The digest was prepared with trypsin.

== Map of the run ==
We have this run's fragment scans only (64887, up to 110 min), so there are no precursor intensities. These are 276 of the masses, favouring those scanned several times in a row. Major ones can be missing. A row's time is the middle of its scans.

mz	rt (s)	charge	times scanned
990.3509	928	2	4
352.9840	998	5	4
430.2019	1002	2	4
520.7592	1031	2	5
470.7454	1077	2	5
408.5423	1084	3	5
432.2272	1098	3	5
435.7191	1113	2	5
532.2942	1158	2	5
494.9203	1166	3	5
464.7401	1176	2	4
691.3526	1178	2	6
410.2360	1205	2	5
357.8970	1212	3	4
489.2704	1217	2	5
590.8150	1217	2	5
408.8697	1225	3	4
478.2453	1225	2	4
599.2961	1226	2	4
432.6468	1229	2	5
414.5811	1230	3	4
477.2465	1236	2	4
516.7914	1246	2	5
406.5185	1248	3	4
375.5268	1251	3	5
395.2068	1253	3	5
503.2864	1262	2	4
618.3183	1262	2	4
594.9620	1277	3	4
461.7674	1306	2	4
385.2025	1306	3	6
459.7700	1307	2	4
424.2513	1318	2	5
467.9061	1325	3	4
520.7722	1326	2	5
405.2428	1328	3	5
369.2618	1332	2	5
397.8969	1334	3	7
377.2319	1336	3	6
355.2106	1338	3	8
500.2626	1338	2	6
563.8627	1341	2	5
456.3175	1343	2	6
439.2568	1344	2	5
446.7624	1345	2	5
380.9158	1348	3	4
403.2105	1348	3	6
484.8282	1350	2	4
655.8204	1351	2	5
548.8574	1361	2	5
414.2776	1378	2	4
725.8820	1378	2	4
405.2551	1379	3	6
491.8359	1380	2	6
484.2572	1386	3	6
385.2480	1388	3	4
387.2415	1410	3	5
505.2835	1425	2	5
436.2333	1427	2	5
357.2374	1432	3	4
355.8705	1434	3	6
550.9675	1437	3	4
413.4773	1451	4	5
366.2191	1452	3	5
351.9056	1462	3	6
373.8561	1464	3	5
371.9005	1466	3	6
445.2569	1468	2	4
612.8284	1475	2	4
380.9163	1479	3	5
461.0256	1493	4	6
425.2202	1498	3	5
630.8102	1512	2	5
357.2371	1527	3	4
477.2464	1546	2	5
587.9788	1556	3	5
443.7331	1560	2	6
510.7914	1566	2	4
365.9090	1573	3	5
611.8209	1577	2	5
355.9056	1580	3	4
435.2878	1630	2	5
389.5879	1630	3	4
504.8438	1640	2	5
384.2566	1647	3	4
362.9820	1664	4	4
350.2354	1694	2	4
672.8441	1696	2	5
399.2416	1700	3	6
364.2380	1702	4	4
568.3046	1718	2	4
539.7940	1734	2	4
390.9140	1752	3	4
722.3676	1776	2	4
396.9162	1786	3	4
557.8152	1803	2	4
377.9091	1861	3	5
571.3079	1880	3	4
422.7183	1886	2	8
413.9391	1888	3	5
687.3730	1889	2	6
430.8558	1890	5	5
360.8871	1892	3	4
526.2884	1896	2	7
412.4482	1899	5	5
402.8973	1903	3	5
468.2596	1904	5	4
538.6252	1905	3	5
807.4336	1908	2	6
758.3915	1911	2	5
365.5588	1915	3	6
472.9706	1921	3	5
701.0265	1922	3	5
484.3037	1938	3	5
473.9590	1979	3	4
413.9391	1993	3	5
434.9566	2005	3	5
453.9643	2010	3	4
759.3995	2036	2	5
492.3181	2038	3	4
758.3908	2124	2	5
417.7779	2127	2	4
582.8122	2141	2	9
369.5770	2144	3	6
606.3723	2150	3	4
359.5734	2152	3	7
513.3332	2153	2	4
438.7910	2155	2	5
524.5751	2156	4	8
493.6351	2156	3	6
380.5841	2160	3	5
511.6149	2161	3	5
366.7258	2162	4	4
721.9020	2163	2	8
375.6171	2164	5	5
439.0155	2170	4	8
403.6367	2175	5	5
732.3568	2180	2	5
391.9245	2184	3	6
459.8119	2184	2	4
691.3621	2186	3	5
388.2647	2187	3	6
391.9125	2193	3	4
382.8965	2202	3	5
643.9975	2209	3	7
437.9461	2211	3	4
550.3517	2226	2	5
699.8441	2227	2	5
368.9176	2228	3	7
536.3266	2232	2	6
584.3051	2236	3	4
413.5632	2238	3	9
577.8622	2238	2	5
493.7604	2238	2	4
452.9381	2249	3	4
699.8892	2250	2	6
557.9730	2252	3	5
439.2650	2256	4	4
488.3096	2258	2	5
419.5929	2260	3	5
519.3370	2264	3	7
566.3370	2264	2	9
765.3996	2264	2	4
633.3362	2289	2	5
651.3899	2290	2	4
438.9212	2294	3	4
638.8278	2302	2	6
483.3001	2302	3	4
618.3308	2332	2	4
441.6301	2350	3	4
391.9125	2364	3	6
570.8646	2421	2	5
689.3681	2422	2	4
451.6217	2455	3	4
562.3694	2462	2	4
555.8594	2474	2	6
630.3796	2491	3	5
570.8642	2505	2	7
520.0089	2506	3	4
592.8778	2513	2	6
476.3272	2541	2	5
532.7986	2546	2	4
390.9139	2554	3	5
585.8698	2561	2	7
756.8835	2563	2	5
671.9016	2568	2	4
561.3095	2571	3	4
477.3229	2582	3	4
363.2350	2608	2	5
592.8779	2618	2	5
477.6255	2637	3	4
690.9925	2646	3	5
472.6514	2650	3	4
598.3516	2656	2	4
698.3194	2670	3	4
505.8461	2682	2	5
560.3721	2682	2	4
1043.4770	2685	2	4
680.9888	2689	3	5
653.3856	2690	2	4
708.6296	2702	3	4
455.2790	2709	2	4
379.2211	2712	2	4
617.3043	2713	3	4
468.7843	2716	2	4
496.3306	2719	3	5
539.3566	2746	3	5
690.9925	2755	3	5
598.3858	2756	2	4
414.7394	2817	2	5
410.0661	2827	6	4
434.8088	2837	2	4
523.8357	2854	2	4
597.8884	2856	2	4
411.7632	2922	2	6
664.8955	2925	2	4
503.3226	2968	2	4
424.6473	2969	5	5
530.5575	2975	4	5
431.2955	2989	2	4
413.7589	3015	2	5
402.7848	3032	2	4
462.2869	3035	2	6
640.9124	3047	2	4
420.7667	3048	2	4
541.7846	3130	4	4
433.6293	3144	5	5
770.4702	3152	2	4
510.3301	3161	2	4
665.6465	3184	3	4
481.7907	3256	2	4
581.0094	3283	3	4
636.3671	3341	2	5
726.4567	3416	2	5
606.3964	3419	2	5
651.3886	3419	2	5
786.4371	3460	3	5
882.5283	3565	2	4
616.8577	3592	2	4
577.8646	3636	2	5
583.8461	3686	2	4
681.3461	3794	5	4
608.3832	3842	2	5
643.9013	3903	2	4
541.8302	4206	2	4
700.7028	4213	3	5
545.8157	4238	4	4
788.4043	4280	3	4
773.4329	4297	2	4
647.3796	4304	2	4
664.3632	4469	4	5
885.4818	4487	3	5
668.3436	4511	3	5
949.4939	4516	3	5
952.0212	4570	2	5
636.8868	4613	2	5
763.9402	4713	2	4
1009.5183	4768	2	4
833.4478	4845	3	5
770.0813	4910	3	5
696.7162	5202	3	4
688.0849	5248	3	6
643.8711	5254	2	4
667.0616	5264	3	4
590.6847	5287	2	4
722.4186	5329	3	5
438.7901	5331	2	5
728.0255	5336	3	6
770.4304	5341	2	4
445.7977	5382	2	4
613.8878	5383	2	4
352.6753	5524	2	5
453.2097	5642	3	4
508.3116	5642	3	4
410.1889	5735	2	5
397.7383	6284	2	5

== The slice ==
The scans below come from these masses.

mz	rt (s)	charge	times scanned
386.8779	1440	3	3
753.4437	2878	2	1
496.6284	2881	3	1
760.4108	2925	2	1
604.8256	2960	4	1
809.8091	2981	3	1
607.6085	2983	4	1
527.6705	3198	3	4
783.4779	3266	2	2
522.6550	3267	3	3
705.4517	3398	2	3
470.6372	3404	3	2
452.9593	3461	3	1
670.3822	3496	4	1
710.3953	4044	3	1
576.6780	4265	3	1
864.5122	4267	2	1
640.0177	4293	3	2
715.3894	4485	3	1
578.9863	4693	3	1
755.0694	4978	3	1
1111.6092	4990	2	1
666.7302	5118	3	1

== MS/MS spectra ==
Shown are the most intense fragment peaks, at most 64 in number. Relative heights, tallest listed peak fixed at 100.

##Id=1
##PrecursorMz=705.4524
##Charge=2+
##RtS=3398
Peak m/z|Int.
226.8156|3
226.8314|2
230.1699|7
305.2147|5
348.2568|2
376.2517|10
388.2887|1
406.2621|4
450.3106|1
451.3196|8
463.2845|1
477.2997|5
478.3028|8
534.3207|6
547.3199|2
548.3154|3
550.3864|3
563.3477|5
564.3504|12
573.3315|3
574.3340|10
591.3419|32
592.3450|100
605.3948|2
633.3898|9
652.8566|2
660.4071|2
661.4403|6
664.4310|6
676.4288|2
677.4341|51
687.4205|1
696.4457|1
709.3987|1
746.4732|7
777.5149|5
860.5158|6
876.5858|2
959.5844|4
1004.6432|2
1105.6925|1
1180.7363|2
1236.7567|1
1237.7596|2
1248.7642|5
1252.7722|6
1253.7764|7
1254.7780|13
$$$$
Identified fragments:
305.2147	whole tag
406.2621	b1
451.3196	y1
463.2845	b2
534.3207	b3
550.3864	y2
605.3948	a4
633.3898	b4
664.4310	y3
696.4457	parent-H2O^2
746.4732	b5
777.5149	y4
860.5158	b6
876.5858	y5
959.5844	b7
1004.6432	y7
Proposed peptides: {"(tmtpro)-TGAVINVK(tmtpro)": "near certain, 99%"}

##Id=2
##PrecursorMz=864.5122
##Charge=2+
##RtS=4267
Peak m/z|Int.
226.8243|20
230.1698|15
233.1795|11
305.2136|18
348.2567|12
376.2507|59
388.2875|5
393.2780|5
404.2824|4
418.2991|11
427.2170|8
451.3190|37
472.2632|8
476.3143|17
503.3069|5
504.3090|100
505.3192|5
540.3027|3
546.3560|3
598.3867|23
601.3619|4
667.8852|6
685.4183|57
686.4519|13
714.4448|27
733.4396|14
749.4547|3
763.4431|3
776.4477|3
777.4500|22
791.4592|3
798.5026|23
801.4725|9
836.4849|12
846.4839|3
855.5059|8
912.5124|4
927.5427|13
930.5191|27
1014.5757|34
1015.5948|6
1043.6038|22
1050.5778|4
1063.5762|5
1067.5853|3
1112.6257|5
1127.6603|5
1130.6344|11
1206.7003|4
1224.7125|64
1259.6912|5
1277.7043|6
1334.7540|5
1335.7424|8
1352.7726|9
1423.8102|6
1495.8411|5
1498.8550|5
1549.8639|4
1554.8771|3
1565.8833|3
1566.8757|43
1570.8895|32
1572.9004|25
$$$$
Identified fragments:
305.2136	whole tag
348.2567	a1
376.2507	b1
427.2170	internal PISE
451.3190	y1
476.3143	a2
504.3090	b2
540.3027	internal PISEI
598.3867	y2
601.3619	b3
667.8852	y9-H2O^2
685.4183	y3
686.4519	a4
714.4448	b4
798.5026	y4
801.4725	b5
855.5059	parent-H2O^2
912.5124	b6-H2O
927.5427	y5
930.5191	b6
1014.5757	y6
1043.6038	b7
1112.6257	b8-H2O
1127.6603	y7
1130.6344	b8
1206.7003	y8-H2O
1224.7125	y8
1259.6912	b9-H2O
1277.7043	b9
1334.7540	y9-H2O
1335.7424	y9-NH3
1352.7726	y9
Proposed peptides: {"(tmtpro)-AQPISEISFK(tmtpro)": "near certain, 99%"}

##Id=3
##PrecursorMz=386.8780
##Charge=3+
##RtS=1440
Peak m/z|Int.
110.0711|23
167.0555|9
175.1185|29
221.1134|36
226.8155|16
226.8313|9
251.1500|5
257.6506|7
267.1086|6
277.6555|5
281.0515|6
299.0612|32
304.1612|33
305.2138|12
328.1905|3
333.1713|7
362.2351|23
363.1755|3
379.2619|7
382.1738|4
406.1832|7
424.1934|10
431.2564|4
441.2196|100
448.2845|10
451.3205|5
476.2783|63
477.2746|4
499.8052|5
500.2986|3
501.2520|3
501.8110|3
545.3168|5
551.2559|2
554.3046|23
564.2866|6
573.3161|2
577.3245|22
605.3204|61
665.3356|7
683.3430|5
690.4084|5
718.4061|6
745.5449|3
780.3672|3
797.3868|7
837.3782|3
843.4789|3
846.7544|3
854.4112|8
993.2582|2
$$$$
Identified fragments:
110.0711	H immonium
175.1185	y1
221.1134	y3^2
251.1500	internal LH
267.1086	internal HE
277.6555	y4^2
304.1612	y2
305.2138	whole tag
333.1713	y5-H2O^2
362.2351	b1
424.1934	y3-NH3
441.2196	y3
448.2845	a2
476.2783	b2
554.3046	y4
577.3245	a3
605.3204	b3
665.3356	y5-H2O
683.3430	y5
690.4084	a4
718.4061	b4
780.3672	y6-NH3
797.3868	y6
Proposed peptides: {"(tmtpro)-GNELHER": "near certain, 99%"}

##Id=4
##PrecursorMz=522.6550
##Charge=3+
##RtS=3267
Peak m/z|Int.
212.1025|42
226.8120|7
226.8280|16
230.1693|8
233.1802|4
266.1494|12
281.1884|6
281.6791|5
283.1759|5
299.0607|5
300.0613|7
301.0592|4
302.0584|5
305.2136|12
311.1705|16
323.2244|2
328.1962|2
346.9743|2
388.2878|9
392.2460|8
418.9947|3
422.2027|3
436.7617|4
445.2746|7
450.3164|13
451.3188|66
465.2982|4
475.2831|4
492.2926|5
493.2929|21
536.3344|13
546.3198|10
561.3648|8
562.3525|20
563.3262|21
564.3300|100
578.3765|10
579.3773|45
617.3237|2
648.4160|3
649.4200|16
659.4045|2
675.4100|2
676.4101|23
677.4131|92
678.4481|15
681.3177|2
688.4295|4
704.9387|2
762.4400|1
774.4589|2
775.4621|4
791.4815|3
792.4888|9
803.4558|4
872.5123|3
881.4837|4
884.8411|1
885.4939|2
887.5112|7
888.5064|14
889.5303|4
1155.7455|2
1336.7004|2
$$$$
Identified fragments:
212.1025	internal PN
281.6791	y2-NH3^2
305.2136	whole tag
311.1705	internal PNV
392.2460	b1
436.7617	y5-NH3^2
445.2746	y5^2
451.3188	y1
465.2982	a2
475.2831	b2-H2O
493.2929	b2
536.3344	a3
546.3198	b3-H2O
561.3648	y2-H2O
562.3525	y2-NH3
564.3300	b3
579.3773	y2
649.4200	a4
659.4045	b4-H2O
677.4131	b4
678.4481	y3
774.4589	b5
775.4621	y4-NH3
792.4888	y4
872.5123	y5-NH3
888.5064	b6
Proposed peptides: {"(tmtpro)-STALPNVQK(tmtpro)": "near certain, 99%"}

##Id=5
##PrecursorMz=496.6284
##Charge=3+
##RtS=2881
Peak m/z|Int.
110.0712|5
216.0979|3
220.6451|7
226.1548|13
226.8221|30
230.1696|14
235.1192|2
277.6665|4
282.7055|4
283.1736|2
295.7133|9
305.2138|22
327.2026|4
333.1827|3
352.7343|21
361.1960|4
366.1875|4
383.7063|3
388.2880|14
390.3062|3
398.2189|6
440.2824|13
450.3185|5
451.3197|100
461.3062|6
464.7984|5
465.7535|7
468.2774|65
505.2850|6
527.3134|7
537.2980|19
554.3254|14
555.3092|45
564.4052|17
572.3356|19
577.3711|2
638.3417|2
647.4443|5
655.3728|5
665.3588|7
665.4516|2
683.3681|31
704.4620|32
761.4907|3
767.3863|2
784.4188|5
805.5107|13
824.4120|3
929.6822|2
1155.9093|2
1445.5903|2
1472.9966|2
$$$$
Identified fragments:
216.0979	internal SQ
282.7055	y2^2
305.2138	whole tag
352.7343	y4^2
440.2824	a1
451.3197	y1
468.2774	b1
527.3134	a2
537.2980	b2-H2O
555.3092	b2
564.4052	y2
647.4443	y3
655.3728	a3
665.3588	b3-H2O
683.3681	b3
704.4620	y4
767.3863	b4-NH3
784.4188	b4
805.5107	y5
824.4120	b5-NH3
Proposed peptides: {"(tmtpro)-YSQTGT(-h2o)LK(tmtpro)": "very likely, 85%", "anything else": "long shot, 15%"}

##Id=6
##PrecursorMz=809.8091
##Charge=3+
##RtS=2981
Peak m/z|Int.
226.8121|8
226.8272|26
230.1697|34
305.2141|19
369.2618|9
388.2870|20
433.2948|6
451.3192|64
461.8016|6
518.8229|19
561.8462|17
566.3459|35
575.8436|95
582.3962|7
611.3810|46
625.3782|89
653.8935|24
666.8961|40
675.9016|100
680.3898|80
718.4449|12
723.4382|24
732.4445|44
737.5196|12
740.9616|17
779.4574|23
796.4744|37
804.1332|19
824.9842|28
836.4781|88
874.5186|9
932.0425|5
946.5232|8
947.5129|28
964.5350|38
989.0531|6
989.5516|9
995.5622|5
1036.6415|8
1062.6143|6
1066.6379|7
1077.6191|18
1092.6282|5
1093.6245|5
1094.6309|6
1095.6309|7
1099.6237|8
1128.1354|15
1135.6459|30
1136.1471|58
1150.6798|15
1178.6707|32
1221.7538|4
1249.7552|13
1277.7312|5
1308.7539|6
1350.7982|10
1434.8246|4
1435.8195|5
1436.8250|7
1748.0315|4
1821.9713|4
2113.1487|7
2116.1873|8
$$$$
Identified fragments:
305.2141	whole tag
369.2618	b1^2
433.2948	b2^2
451.3192	y1
461.8016	b3^2
518.8229	b4^2
566.3459	y2
575.8436	b5^2
625.3782	b6^2
666.8961	b7-H2O^2
675.9016	b7^2
680.3898	y3
723.4382	b8-H2O^2
732.4445	b8^2
737.5196	b1
779.4574	y4
796.4744	b9^2
804.1332	parent-NH3^3
824.9842	b10^2
836.4781	y5
874.5186	b11^2
946.5232	y6-H2O
947.5129	y6-NH3
964.5350	y6
989.0531	b13^2
989.5516	b13^2+i
1036.6415	b4
1077.6191	y7
1150.6798	b5
1178.6707	y8
1221.7538	a6
1249.7552	b6
1277.7312	y9
1350.7982	b7
1748.0315	b11
Proposed peptides: {"(tmtpro)-K(tmtpro)QGNNVTLQGVNDK(tmtpro)": "near certain, 99%"}

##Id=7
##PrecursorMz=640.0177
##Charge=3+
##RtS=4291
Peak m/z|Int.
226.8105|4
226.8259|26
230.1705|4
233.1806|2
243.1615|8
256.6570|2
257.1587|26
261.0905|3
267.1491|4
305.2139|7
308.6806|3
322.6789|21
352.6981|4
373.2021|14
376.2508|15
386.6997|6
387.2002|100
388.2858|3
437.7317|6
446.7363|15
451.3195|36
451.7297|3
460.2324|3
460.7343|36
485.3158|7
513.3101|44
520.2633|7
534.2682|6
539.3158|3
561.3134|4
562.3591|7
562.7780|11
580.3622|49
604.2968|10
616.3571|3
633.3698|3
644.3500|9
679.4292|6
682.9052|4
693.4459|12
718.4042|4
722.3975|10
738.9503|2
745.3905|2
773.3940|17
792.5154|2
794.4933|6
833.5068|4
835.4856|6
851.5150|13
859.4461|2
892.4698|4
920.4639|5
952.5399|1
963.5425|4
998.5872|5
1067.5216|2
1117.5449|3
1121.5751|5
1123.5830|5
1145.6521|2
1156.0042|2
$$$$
Identified fragments:
257.1587	b2^2
261.0905	internal ME
305.2139	whole tag
322.6789	b3^2
376.2508	b1
387.2002	b4^2
451.3195	y1
451.7297	b5-H2O^2
460.7343	b5^2
485.3158	a2
513.3101	b2
534.2682	b6^2
562.7780	b7^2
580.3622	y2
604.2968	b8-H2O^2
616.3571	a3
644.3500	b3
693.4459	y3
773.3940	b4
794.4933	y4
833.5068	y5-H2O
851.5150	y5
892.4698	a5
920.4639	b5
998.5872	y6
1067.5216	b6
1145.6521	y7
Proposed peptides: {"(tmtpro)-AHMEFFGTIEK(tmtpro)": "near certain, 99%"}
Probable co-eluting peptide: (tmtpro)-TTASGLQYIVEK(tmtpro)/3 at m/z 640.04, with y3 679.4292, b5 722.3975, y4 792.5154, b6 835.4856, b7 963.5425

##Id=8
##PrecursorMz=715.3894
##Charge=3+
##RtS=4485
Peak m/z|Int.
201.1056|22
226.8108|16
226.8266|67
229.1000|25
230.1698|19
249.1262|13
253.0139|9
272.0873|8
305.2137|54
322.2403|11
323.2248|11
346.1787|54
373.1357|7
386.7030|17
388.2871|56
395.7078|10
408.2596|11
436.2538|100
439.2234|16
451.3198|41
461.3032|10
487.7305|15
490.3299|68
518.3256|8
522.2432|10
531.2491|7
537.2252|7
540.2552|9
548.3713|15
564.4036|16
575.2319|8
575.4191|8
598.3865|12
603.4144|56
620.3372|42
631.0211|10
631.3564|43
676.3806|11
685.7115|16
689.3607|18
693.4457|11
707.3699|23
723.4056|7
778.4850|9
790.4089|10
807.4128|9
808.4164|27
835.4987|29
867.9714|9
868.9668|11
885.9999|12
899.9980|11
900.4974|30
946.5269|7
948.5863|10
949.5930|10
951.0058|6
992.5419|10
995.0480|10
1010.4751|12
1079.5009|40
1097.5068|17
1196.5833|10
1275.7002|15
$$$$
Identified fragments:
249.1262	y2
305.2137	whole tag
346.1787	y3
408.2596	a1
436.2538	b1
575.2319	internal PSSTSD
603.4144	internal LGK(tmtpro)
620.3372	b3
689.3607	b4-H2O
707.3699	b4
778.4850	y4
790.4089	b5-H2O
808.4164	b5
835.4987	y5
899.9980	b12^2
948.5863	y6
949.5930	y6+i
1010.4751	b7
1079.5009	b8-H2O
1097.5068	b8
1196.5833	b9
Proposed peptides: {"(tmtpro)-MPSSTSDSVLGK(tmtpro)PMV": "near certain, 99%"}

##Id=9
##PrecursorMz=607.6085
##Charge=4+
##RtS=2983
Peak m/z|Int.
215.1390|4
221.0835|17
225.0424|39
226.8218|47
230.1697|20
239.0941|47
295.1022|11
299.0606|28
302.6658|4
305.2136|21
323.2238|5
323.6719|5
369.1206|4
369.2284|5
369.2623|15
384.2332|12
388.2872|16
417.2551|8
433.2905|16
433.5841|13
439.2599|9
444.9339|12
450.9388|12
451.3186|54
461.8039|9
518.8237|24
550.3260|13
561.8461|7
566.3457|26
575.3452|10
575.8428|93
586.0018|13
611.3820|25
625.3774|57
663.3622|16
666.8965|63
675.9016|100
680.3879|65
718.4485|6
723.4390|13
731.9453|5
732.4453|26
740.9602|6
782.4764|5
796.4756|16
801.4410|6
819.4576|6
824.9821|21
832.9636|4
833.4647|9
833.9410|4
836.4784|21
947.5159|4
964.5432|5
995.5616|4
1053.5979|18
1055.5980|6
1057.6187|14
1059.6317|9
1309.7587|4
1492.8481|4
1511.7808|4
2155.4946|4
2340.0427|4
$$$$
The same neutral mass as scan 6, in a different charge state and at about the same time. The peaks in common include that scan's b8^2, b9^2, b10^2, y1, y2, y3, y5 and y6.
Identified fragments:
215.1390	internal TL
305.2136	whole tag
369.2623	b1^2
433.2905	b2^2
451.3186	y1
461.8039	b3^2
518.8237	b4^2
566.3457	y2
575.8428	b5^2
625.3774	b6^2
663.3622	y3-NH3
666.8965	b7-H2O^2
675.9016	b7^2
680.3879	y3
723.4390	b8-H2O^2
732.4453	b8^2
796.4756	b9^2
819.4576	y5-NH3
824.9821	b10^2
836.4784	y5
947.5159	y6-NH3
964.5432	y6
Proposed peptides: {"(tmtpro)-K(tmtpro)QGNNVTLQGVNDK(tmtpro)": "near certain, 99%"}

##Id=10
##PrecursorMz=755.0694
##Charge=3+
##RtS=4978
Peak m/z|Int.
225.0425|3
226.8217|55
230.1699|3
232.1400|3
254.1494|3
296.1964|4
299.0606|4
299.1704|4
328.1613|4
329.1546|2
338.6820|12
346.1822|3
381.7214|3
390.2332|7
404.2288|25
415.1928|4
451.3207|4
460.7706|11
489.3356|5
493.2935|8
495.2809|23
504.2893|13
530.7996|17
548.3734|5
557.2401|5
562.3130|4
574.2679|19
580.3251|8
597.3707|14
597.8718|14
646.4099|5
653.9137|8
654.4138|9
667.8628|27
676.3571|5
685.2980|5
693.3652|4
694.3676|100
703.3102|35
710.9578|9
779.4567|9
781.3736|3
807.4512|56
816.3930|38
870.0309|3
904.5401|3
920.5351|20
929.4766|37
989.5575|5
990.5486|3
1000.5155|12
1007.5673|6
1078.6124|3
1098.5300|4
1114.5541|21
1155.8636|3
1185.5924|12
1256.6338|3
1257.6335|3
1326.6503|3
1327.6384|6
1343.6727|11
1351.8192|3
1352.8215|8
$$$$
Identified fragments:
232.1400	y2
299.1704	internal NAL
328.1613	internal AANA
329.1546	y3-NH3
346.1822	y3
493.2935	b2
557.2401	y5-NH3
562.3130	b3-H2O
574.2679	y5
580.3251	b3
676.3571	b4-H2O
685.2980	y6-H2O
694.3676	b4
703.3102	y6
779.4567	a5
807.4512	b5
816.3930	y7
920.5351	b6
929.4766	y8
989.5575	b7-H2O
990.5486	b7-NH3
1000.5155	y9
1007.5673	b7
1078.6124	b8
1114.5541	y10
1185.5924	y11
1256.6338	y12
1257.6335	y12+i
1343.6727	y13
Proposed peptides: {"(tmtpro)-STSNILSAANALIENNNGR": "near certain, 99%"}

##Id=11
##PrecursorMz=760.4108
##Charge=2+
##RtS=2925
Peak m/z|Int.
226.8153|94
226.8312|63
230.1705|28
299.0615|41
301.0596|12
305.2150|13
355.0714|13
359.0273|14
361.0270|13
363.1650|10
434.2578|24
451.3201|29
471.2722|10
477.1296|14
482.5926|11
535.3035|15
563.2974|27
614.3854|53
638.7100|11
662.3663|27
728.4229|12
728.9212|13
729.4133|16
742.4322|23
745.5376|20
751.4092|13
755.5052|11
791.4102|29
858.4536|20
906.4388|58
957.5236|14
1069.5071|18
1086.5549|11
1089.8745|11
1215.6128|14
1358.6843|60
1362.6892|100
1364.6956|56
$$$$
Identified fragments:
305.2150	whole tag
434.2578	b1
451.3201	y1
535.3035	a2
563.2974	b2
614.3854	y2
662.3663	b3
729.4133	y3
751.4092	parent-H2O^2
791.4102	b4
858.4536	y4
906.4388	b5
957.5236	y5
1069.5071	b6
1086.5549	y6
Proposed peptides: {"(tmtpro)-EEVEDYK(tmtpro)": "near certain, 99%"}

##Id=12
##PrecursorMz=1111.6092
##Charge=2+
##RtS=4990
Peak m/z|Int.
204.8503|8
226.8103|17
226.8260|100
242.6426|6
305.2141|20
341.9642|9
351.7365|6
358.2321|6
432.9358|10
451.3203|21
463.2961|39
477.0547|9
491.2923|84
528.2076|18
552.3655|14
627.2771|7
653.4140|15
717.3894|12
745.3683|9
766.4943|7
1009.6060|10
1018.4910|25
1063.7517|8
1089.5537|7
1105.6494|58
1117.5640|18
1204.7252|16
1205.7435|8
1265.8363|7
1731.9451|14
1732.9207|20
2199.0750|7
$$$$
Identified fragments:
305.2141	whole tag
451.3203	y1
463.2961	a1
491.2923	b1
528.2076	internal PEWD
552.3655	y2
627.2771	internal PEWDV
653.4140	y3
717.3894	b3
766.4943	y4
1018.4910	b5
1105.6494	y8
1117.5640	b6
1204.7252	y9
1731.9451	y13
Proposed peptides: {"(tmtpro)-WPEWDVPGGQLTTK(tmtpro)": "near certain, 99%"}

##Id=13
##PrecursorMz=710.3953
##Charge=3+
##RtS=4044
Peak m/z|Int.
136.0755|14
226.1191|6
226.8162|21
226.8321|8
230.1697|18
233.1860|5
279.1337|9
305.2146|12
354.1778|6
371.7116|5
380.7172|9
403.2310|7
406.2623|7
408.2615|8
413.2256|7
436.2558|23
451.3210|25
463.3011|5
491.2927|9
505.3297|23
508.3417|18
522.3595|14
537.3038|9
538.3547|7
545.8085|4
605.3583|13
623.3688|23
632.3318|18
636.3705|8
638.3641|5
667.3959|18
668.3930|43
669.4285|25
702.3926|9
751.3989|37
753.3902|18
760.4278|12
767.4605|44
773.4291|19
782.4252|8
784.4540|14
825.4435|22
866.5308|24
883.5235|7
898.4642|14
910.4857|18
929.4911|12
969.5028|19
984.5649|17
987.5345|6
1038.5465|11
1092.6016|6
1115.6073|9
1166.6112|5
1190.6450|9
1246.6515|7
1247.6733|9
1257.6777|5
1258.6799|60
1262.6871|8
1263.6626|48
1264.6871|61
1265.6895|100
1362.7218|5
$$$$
Identified fragments:
136.0755	Y immonium
305.2146	whole tag
354.1778	internal PQQ
403.2310	y3
406.2623	b1
505.3297	b2
632.3318	y10^2
668.3930	b3
702.3926	y5
767.4605	b4
773.4291	y6
866.5308	b5
910.4857	y7
1038.5465	y8
1166.6112	y9
1263.6626	y10
1362.7218	y11
Proposed peptides: {"(tmtpro)-TVYVVPQQHAWIVER": "near certain, 99%"}
Probable co-eluting peptide: (tmtpro)-MTVDFAK(tmtpro)/2 at m/z 710.41, with y1 451.3210, y2 522.3595, b2 537.3038, b3 636.3705, y3 669.4285, b4 751.3989, y4 784.4540, y5 883.5235, b5 898.4642, b6 969.5028, y6 984.5649

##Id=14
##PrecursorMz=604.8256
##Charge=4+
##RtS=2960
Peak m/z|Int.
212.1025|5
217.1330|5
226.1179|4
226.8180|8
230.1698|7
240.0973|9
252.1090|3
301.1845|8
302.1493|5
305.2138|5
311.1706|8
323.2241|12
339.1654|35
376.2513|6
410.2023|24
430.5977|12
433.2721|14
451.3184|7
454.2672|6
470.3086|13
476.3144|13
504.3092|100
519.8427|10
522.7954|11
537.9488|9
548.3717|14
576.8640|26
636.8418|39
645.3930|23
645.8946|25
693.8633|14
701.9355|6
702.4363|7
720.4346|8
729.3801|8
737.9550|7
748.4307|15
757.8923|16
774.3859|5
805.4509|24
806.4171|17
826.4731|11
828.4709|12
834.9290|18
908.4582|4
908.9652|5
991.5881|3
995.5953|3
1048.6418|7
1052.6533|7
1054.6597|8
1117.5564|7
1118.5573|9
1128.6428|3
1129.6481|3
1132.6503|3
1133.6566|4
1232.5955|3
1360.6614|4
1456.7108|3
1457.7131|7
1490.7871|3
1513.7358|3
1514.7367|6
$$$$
Identified fragments:
212.1025	internal NP
226.1179	internal GAP
302.1493	internal PFG
305.2138	whole tag
376.2513	b1
433.2721	b2
451.3184	y1
454.2672	y5^2
476.3144	a3
504.3092	b3
522.7954	y6^2
537.9488	y12^3
636.8418	y8^2
693.8633	y9^2
720.4346	a5
729.3801	y10^2
748.4307	b5
757.8923	y11^2
805.4509	b6
806.4171	y12^2
834.9290	y13^2
908.4582	y14^2
908.9652	y14^2+i
Proposed peptides: {"(tmtpro)-AGAPFGPGANPMHGRDQK(tmtpro)": "near certain, 99%"}

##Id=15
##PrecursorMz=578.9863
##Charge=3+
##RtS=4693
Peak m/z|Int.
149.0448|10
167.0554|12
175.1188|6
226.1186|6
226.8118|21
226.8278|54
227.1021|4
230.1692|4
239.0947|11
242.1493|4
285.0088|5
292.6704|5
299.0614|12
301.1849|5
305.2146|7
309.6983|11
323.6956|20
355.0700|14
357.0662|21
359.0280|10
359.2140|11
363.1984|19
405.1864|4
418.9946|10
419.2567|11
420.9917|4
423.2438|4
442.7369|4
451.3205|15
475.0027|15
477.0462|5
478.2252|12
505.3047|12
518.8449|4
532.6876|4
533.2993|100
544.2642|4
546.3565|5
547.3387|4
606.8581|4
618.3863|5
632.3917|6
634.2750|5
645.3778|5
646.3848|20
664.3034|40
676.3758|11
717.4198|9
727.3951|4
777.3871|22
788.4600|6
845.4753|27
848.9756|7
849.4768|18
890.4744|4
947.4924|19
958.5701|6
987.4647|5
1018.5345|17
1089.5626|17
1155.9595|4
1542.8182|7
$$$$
Identified fragments:
175.1188	y1
242.1493	internal AGL
305.2146	whole tag
363.1984	y3
419.2567	b1
478.2252	y4
505.3047	a2
533.2993	b2
618.3863	a3
646.3848	b3
664.3034	y5
717.4198	b4
777.3871	y6
788.4600	b5
845.4753	b6
890.4744	y7
947.4924	y8
958.5701	b7
1018.5345	y9
1089.5626	y10
1542.8182	b12-H2O
Proposed peptides: {"(tmtpro)-NNIAAGLIWDTSR": "near certain, 99%"}

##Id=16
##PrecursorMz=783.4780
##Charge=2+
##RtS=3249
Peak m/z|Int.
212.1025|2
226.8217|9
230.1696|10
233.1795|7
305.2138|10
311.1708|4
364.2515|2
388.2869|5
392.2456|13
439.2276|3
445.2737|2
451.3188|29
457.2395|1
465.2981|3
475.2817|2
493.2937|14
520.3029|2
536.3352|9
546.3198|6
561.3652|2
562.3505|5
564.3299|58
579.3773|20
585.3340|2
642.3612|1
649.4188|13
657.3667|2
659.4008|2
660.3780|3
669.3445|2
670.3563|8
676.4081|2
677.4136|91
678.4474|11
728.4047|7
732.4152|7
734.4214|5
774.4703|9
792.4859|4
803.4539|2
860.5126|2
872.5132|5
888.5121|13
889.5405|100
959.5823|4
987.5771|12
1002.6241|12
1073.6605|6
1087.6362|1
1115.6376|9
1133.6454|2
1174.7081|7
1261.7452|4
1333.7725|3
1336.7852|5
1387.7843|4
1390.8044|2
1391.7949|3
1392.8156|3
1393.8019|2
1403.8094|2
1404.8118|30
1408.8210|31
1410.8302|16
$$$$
Same neutral mass as scan 4, at another charge and at about the same time. Recurring here: that scan's b4, b5, b6, y1, y2, y3, y4 and y5^2.
Identified fragments:
212.1025	internal PN
305.2138	whole tag
311.1708	internal PNV
364.2515	a1
392.2456	b1
439.2276	internal PNVQ
445.2737	y5^2
451.3188	y1
465.2981	a2
475.2817	b2-H2O
493.2937	b2
536.3352	a3
546.3198	b3-H2O
561.3652	y2-H2O
562.3505	y2-NH3
564.3299	b3
579.3773	y2
649.4188	a4
659.4008	b4-H2O
677.4136	b4
678.4474	y3
774.4703	b5
792.4859	y4
860.5126	a6
872.5132	y5-NH3
888.5121	b6
889.5405	y5
959.5823	a7
987.5771	b7
1002.6241	y6
1073.6605	y7
1087.6362	a8
1115.6376	b8
1174.7081	y8
Proposed peptides: {"(tmtpro)-STALPNVQK(tmtpro)": "near certain, 99%"}

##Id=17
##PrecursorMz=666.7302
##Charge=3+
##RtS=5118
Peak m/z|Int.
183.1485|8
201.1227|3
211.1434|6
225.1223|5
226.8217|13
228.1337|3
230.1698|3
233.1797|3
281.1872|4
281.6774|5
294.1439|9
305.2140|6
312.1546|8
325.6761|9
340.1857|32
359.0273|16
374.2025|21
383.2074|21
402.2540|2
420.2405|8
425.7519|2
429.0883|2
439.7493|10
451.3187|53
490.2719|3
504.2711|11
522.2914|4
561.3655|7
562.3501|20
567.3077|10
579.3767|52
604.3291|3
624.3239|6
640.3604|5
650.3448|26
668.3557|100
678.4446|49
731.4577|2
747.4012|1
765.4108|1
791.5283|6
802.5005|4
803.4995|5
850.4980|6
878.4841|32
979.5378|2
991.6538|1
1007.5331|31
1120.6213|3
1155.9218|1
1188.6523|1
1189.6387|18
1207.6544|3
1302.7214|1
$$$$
Identified fragments:
183.1485	internal PI-CO
201.1227	internal LS
211.1434	internal PI
228.1337	internal VQ
281.6774	y2-NH3^2
305.2140	whole tag
340.1857	internal PIE
420.2405	b1
451.3187	y1
561.3655	y2-H2O
562.3501	y2-NH3
567.3077	b2
579.3767	y2
640.3604	a3
650.3448	b3-H2O
668.3557	b3
678.4446	y3
747.4012	b4-H2O
765.4108	b4
791.5283	y4
850.4980	a5
878.4841	b5
979.5378	a6
1007.5331	b6
1120.6213	b7
1189.6387	b8-H2O
1207.6544	b8
1302.7214	b9-H2O
Proposed peptides: {"(tmtpro)-DFTPIELSIVQK(tmtpro)": "near certain, 99%"}

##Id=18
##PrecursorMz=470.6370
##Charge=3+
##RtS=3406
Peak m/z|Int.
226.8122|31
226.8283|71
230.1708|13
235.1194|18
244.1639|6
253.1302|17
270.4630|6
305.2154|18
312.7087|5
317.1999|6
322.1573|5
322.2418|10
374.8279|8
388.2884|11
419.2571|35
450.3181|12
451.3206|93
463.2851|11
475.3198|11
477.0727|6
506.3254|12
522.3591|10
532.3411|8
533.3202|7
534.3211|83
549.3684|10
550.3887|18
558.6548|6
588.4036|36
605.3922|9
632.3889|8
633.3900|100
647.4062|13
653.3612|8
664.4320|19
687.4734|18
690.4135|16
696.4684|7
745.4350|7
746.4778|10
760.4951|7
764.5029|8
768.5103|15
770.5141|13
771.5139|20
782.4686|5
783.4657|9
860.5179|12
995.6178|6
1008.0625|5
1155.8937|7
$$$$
Same neutral mass as scan 1, at another charge and at about the same time. Shared peaks include scan 1's b2, b3, b4, b5, b6, y1, y2 and y3.
Identified fragments:
305.2154	whole tag
451.3206	y1
463.2851	b2
506.3254	a3
534.3211	b3
550.3887	y2
605.3922	a4
633.3900	b4
647.4062	y3-NH3
664.4320	y3
746.4778	b5
760.4951	y4-NH3
860.5179	b6
Proposed peptides: {"(tmtpro)-TGAVINVK(tmtpro)": "near certain, 99%"}

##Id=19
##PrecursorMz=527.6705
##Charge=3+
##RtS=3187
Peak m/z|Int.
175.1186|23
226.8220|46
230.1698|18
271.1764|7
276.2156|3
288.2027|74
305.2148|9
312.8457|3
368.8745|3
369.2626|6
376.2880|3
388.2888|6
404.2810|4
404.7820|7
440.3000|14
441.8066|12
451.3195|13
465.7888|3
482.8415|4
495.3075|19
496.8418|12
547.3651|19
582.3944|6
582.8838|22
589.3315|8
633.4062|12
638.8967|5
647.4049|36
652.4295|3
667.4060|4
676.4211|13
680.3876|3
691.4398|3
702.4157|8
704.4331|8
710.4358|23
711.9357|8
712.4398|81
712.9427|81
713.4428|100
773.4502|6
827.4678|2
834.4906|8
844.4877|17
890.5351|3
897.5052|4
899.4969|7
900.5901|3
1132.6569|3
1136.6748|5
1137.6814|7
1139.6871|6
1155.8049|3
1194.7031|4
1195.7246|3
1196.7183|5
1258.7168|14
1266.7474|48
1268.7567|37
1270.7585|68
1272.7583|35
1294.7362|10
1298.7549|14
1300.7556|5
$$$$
Identified fragments:
175.1186	y1
271.1764	y2-NH3
288.2027	y2
305.2148	whole tag
369.2626	b1^2
404.7820	b2^2
440.3000	b3^2
496.8418	b4^2
547.3651	b5^2
582.8838	b6^2
589.3315	y5
638.8967	b7-NH3^2
647.4049	b7^2
702.4157	y6
773.4502	y7
827.4678	y8-NH3
844.4877	y8
Proposed peptides: {"(tmtpro)-K(tmtpro)AAITAEIR": "near certain, 99%"}

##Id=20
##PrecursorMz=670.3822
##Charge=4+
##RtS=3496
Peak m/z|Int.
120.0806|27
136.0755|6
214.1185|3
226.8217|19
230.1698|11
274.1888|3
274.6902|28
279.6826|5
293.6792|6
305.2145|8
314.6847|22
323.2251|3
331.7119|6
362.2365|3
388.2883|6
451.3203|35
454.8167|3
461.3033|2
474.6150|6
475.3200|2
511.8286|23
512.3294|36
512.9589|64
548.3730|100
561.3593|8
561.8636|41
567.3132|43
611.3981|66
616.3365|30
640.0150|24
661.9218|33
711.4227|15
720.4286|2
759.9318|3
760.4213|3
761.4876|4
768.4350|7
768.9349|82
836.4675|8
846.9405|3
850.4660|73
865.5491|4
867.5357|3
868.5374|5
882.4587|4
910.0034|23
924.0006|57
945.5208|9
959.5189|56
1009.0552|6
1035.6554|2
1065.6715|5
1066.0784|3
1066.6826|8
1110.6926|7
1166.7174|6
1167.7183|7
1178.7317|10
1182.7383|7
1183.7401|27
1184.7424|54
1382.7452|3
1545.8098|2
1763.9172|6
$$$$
Identified fragments:
120.0806	F immonium
136.0755	Y immonium
214.1185	internal VN
274.6902	y2^2
305.2145	whole tag
331.7119	y3^2
451.3203	y1
474.6150	b7^3
512.9589	b8^3
548.3730	y2
567.3132	b9^3
616.3365	b10^3
640.0150	b11^3
711.4227	b7^2
759.9318	b8-H2O^2
760.4213	b8-NH3^2
761.4876	y4
768.9349	b8^2
850.4660	b9^2
924.0006	b10^2
959.5189	b11^2
1009.0552	b12^2
1066.0784	b13^2
Proposed peptides: {"(tmtpro)-K(tmtpro)RLENGDDYFAVNPK(tmtpro)": "near certain, 99%"}

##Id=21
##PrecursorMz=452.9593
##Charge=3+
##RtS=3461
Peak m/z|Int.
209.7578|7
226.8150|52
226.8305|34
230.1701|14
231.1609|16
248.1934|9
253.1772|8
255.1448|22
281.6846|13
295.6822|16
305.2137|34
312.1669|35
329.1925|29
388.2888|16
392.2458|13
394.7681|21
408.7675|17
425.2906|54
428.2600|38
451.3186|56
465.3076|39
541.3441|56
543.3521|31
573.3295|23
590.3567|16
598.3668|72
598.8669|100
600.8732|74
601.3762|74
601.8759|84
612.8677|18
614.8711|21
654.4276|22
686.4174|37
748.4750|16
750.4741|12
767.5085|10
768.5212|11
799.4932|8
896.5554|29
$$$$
Identified fragments:
231.1609	b1^2
255.1448	y2-NH3
295.6822	b2^2
305.2137	whole tag
312.1669	y3-NH3
329.1925	y3
408.7675	b4^2
428.2600	y4
465.3076	b5^2
541.3441	y5
543.3521	b7^2
573.3295	b2-NH3
590.3567	b2
654.4276	y6
686.4174	b3-NH3
767.5085	y7
799.4932	b4-NH3
896.5554	y8
Proposed peptides: {"(tmtpro)-RELILVGPR": "near certain, 99%"}

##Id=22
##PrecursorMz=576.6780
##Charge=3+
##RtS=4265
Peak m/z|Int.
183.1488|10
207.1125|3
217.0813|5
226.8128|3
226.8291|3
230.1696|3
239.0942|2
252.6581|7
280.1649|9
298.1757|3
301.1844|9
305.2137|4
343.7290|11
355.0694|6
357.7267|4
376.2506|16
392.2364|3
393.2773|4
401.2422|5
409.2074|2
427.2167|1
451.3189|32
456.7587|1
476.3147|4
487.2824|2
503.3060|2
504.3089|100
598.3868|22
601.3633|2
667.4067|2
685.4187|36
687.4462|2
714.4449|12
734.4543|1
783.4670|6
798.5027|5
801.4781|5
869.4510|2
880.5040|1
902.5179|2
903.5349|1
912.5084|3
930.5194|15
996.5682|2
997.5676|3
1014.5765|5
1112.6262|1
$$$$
Same neutral mass as scan 2, in a different charge state and at about the same time. The peaks in common include that scan's b4, b5, b6, y1, y2, y3, y4 and y6.
Identified fragments:
217.0813	internal SE
280.1649	internal PIS-H2O
298.1757	internal PIS
305.2137	whole tag
376.2506	b1
427.2167	internal PISE
451.3189	y1
476.3147	a2
487.2824	b2-NH3
504.3089	b2
598.3868	y2
601.3633	b3
667.4067	y3-H2O
685.4187	y3
714.4449	b4
783.4670	b5-H2O
798.5027	y4
801.4781	b5
912.5084	b6-H2O
930.5194	b6
996.5682	y6-H2O
997.5676	y6-H2O+i
1014.5765	y6
1112.6262	b8-H2O
Proposed peptides: {"(tmtpro)-AQPISEISFK(tmtpro)": "near certain, 99%"}

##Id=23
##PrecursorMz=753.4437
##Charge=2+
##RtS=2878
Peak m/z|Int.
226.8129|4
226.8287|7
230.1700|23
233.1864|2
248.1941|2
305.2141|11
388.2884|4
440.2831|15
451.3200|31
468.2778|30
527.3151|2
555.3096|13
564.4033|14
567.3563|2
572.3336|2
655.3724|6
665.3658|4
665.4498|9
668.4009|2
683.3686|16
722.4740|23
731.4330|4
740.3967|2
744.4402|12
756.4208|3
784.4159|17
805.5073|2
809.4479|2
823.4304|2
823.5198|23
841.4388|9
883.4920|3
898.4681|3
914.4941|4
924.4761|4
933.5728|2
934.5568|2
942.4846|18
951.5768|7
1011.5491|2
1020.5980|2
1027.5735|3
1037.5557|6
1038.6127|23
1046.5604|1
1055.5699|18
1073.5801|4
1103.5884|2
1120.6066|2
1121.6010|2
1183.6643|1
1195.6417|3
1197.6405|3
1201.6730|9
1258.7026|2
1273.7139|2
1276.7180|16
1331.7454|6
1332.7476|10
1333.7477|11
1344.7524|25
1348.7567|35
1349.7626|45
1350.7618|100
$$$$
Against scan 5, the neutral mass is about 18.01 Da heavier. Shared peaks include that scan's b1, b2, b3, b4, y1 and y2. Moved by the same mass: that scan's y3 to 665.4498, y4 to 722.4740, y5 to 823.5198.
Identified fragments:
305.2141	whole tag
440.2831	a1
451.3200	y1
468.2778	b1
527.3151	a2
555.3096	b2
564.4033	y2
655.3724	a3
665.4498	y3
683.3686	b3
722.4740	y4
744.4402	parent-H2O^2
756.4208	a4
784.4159	b4
805.5073	y5-H2O
823.4304	b5-H2O
823.5198	y5
841.4388	b5
914.4941	a6
924.4761	b6-H2O
933.5728	y6-H2O
934.5568	y6-NH3
942.4846	b6
951.5768	y6
1020.5980	y7-H2O
1027.5735	a7
1037.5557	b7-H2O
1038.6127	y7
1055.5699	b7
Proposed peptides: {"(tmtpro)-YSQTGTLK(tmtpro)": "near certain, 99%"}

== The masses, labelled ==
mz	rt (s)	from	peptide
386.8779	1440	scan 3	(tmtpro)-GNELHER
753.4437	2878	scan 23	(tmtpro)-YSQTGTLK(tmtpro)
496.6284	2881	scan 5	(tmtpro)-YSQTGT(-h2o)LK(tmtpro)
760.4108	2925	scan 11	(tmtpro)-EEVEDYK(tmtpro)
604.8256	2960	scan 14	(tmtpro)-AGAPFGPGANPMHGRDQK(tmtpro)
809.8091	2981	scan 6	(tmtpro)-K(tmtpro)QGNNVTLQGVNDK(tmtpro)
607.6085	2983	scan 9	(tmtpro)-K(tmtpro)QGNNVTLQGVNDK(tmtpro)
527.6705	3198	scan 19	(tmtpro)-K(tmtpro)AAITAEIR
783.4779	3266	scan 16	(tmtpro)-STALPNVQK(tmtpro)
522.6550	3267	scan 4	(tmtpro)-STALPNVQK(tmtpro)
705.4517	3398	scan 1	(tmtpro)-TGAVINVK(tmtpro)
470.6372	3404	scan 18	(tmtpro)-TGAVINVK(tmtpro)
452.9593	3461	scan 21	(tmtpro)-RELILVGPR
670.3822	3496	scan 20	(tmtpro)-K(tmtpro)RLENGDDYFAVNPK(tmtpro)
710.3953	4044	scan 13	(tmtpro)-TVYVVPQQHAWIVER
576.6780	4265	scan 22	(tmtpro)-AQPISEISFK(tmtpro)
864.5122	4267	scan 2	(tmtpro)-AQPISEISFK(tmtpro)
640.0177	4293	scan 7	(tmtpro)-AHMEFFGTIEK(tmtpro)
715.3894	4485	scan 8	(tmtpro)-MPSSTSDSVLGK(tmtpro)PMV
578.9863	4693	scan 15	(tmtpro)-NNIAAGLIWDTSR
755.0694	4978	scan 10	(tmtpro)-STSNILSAANALIENNNGR
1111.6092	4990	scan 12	(tmtpro)-WPEWDVPGGQLTTK(tmtpro)
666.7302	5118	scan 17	(tmtpro)-DFTPIELSIVQK(tmtpro)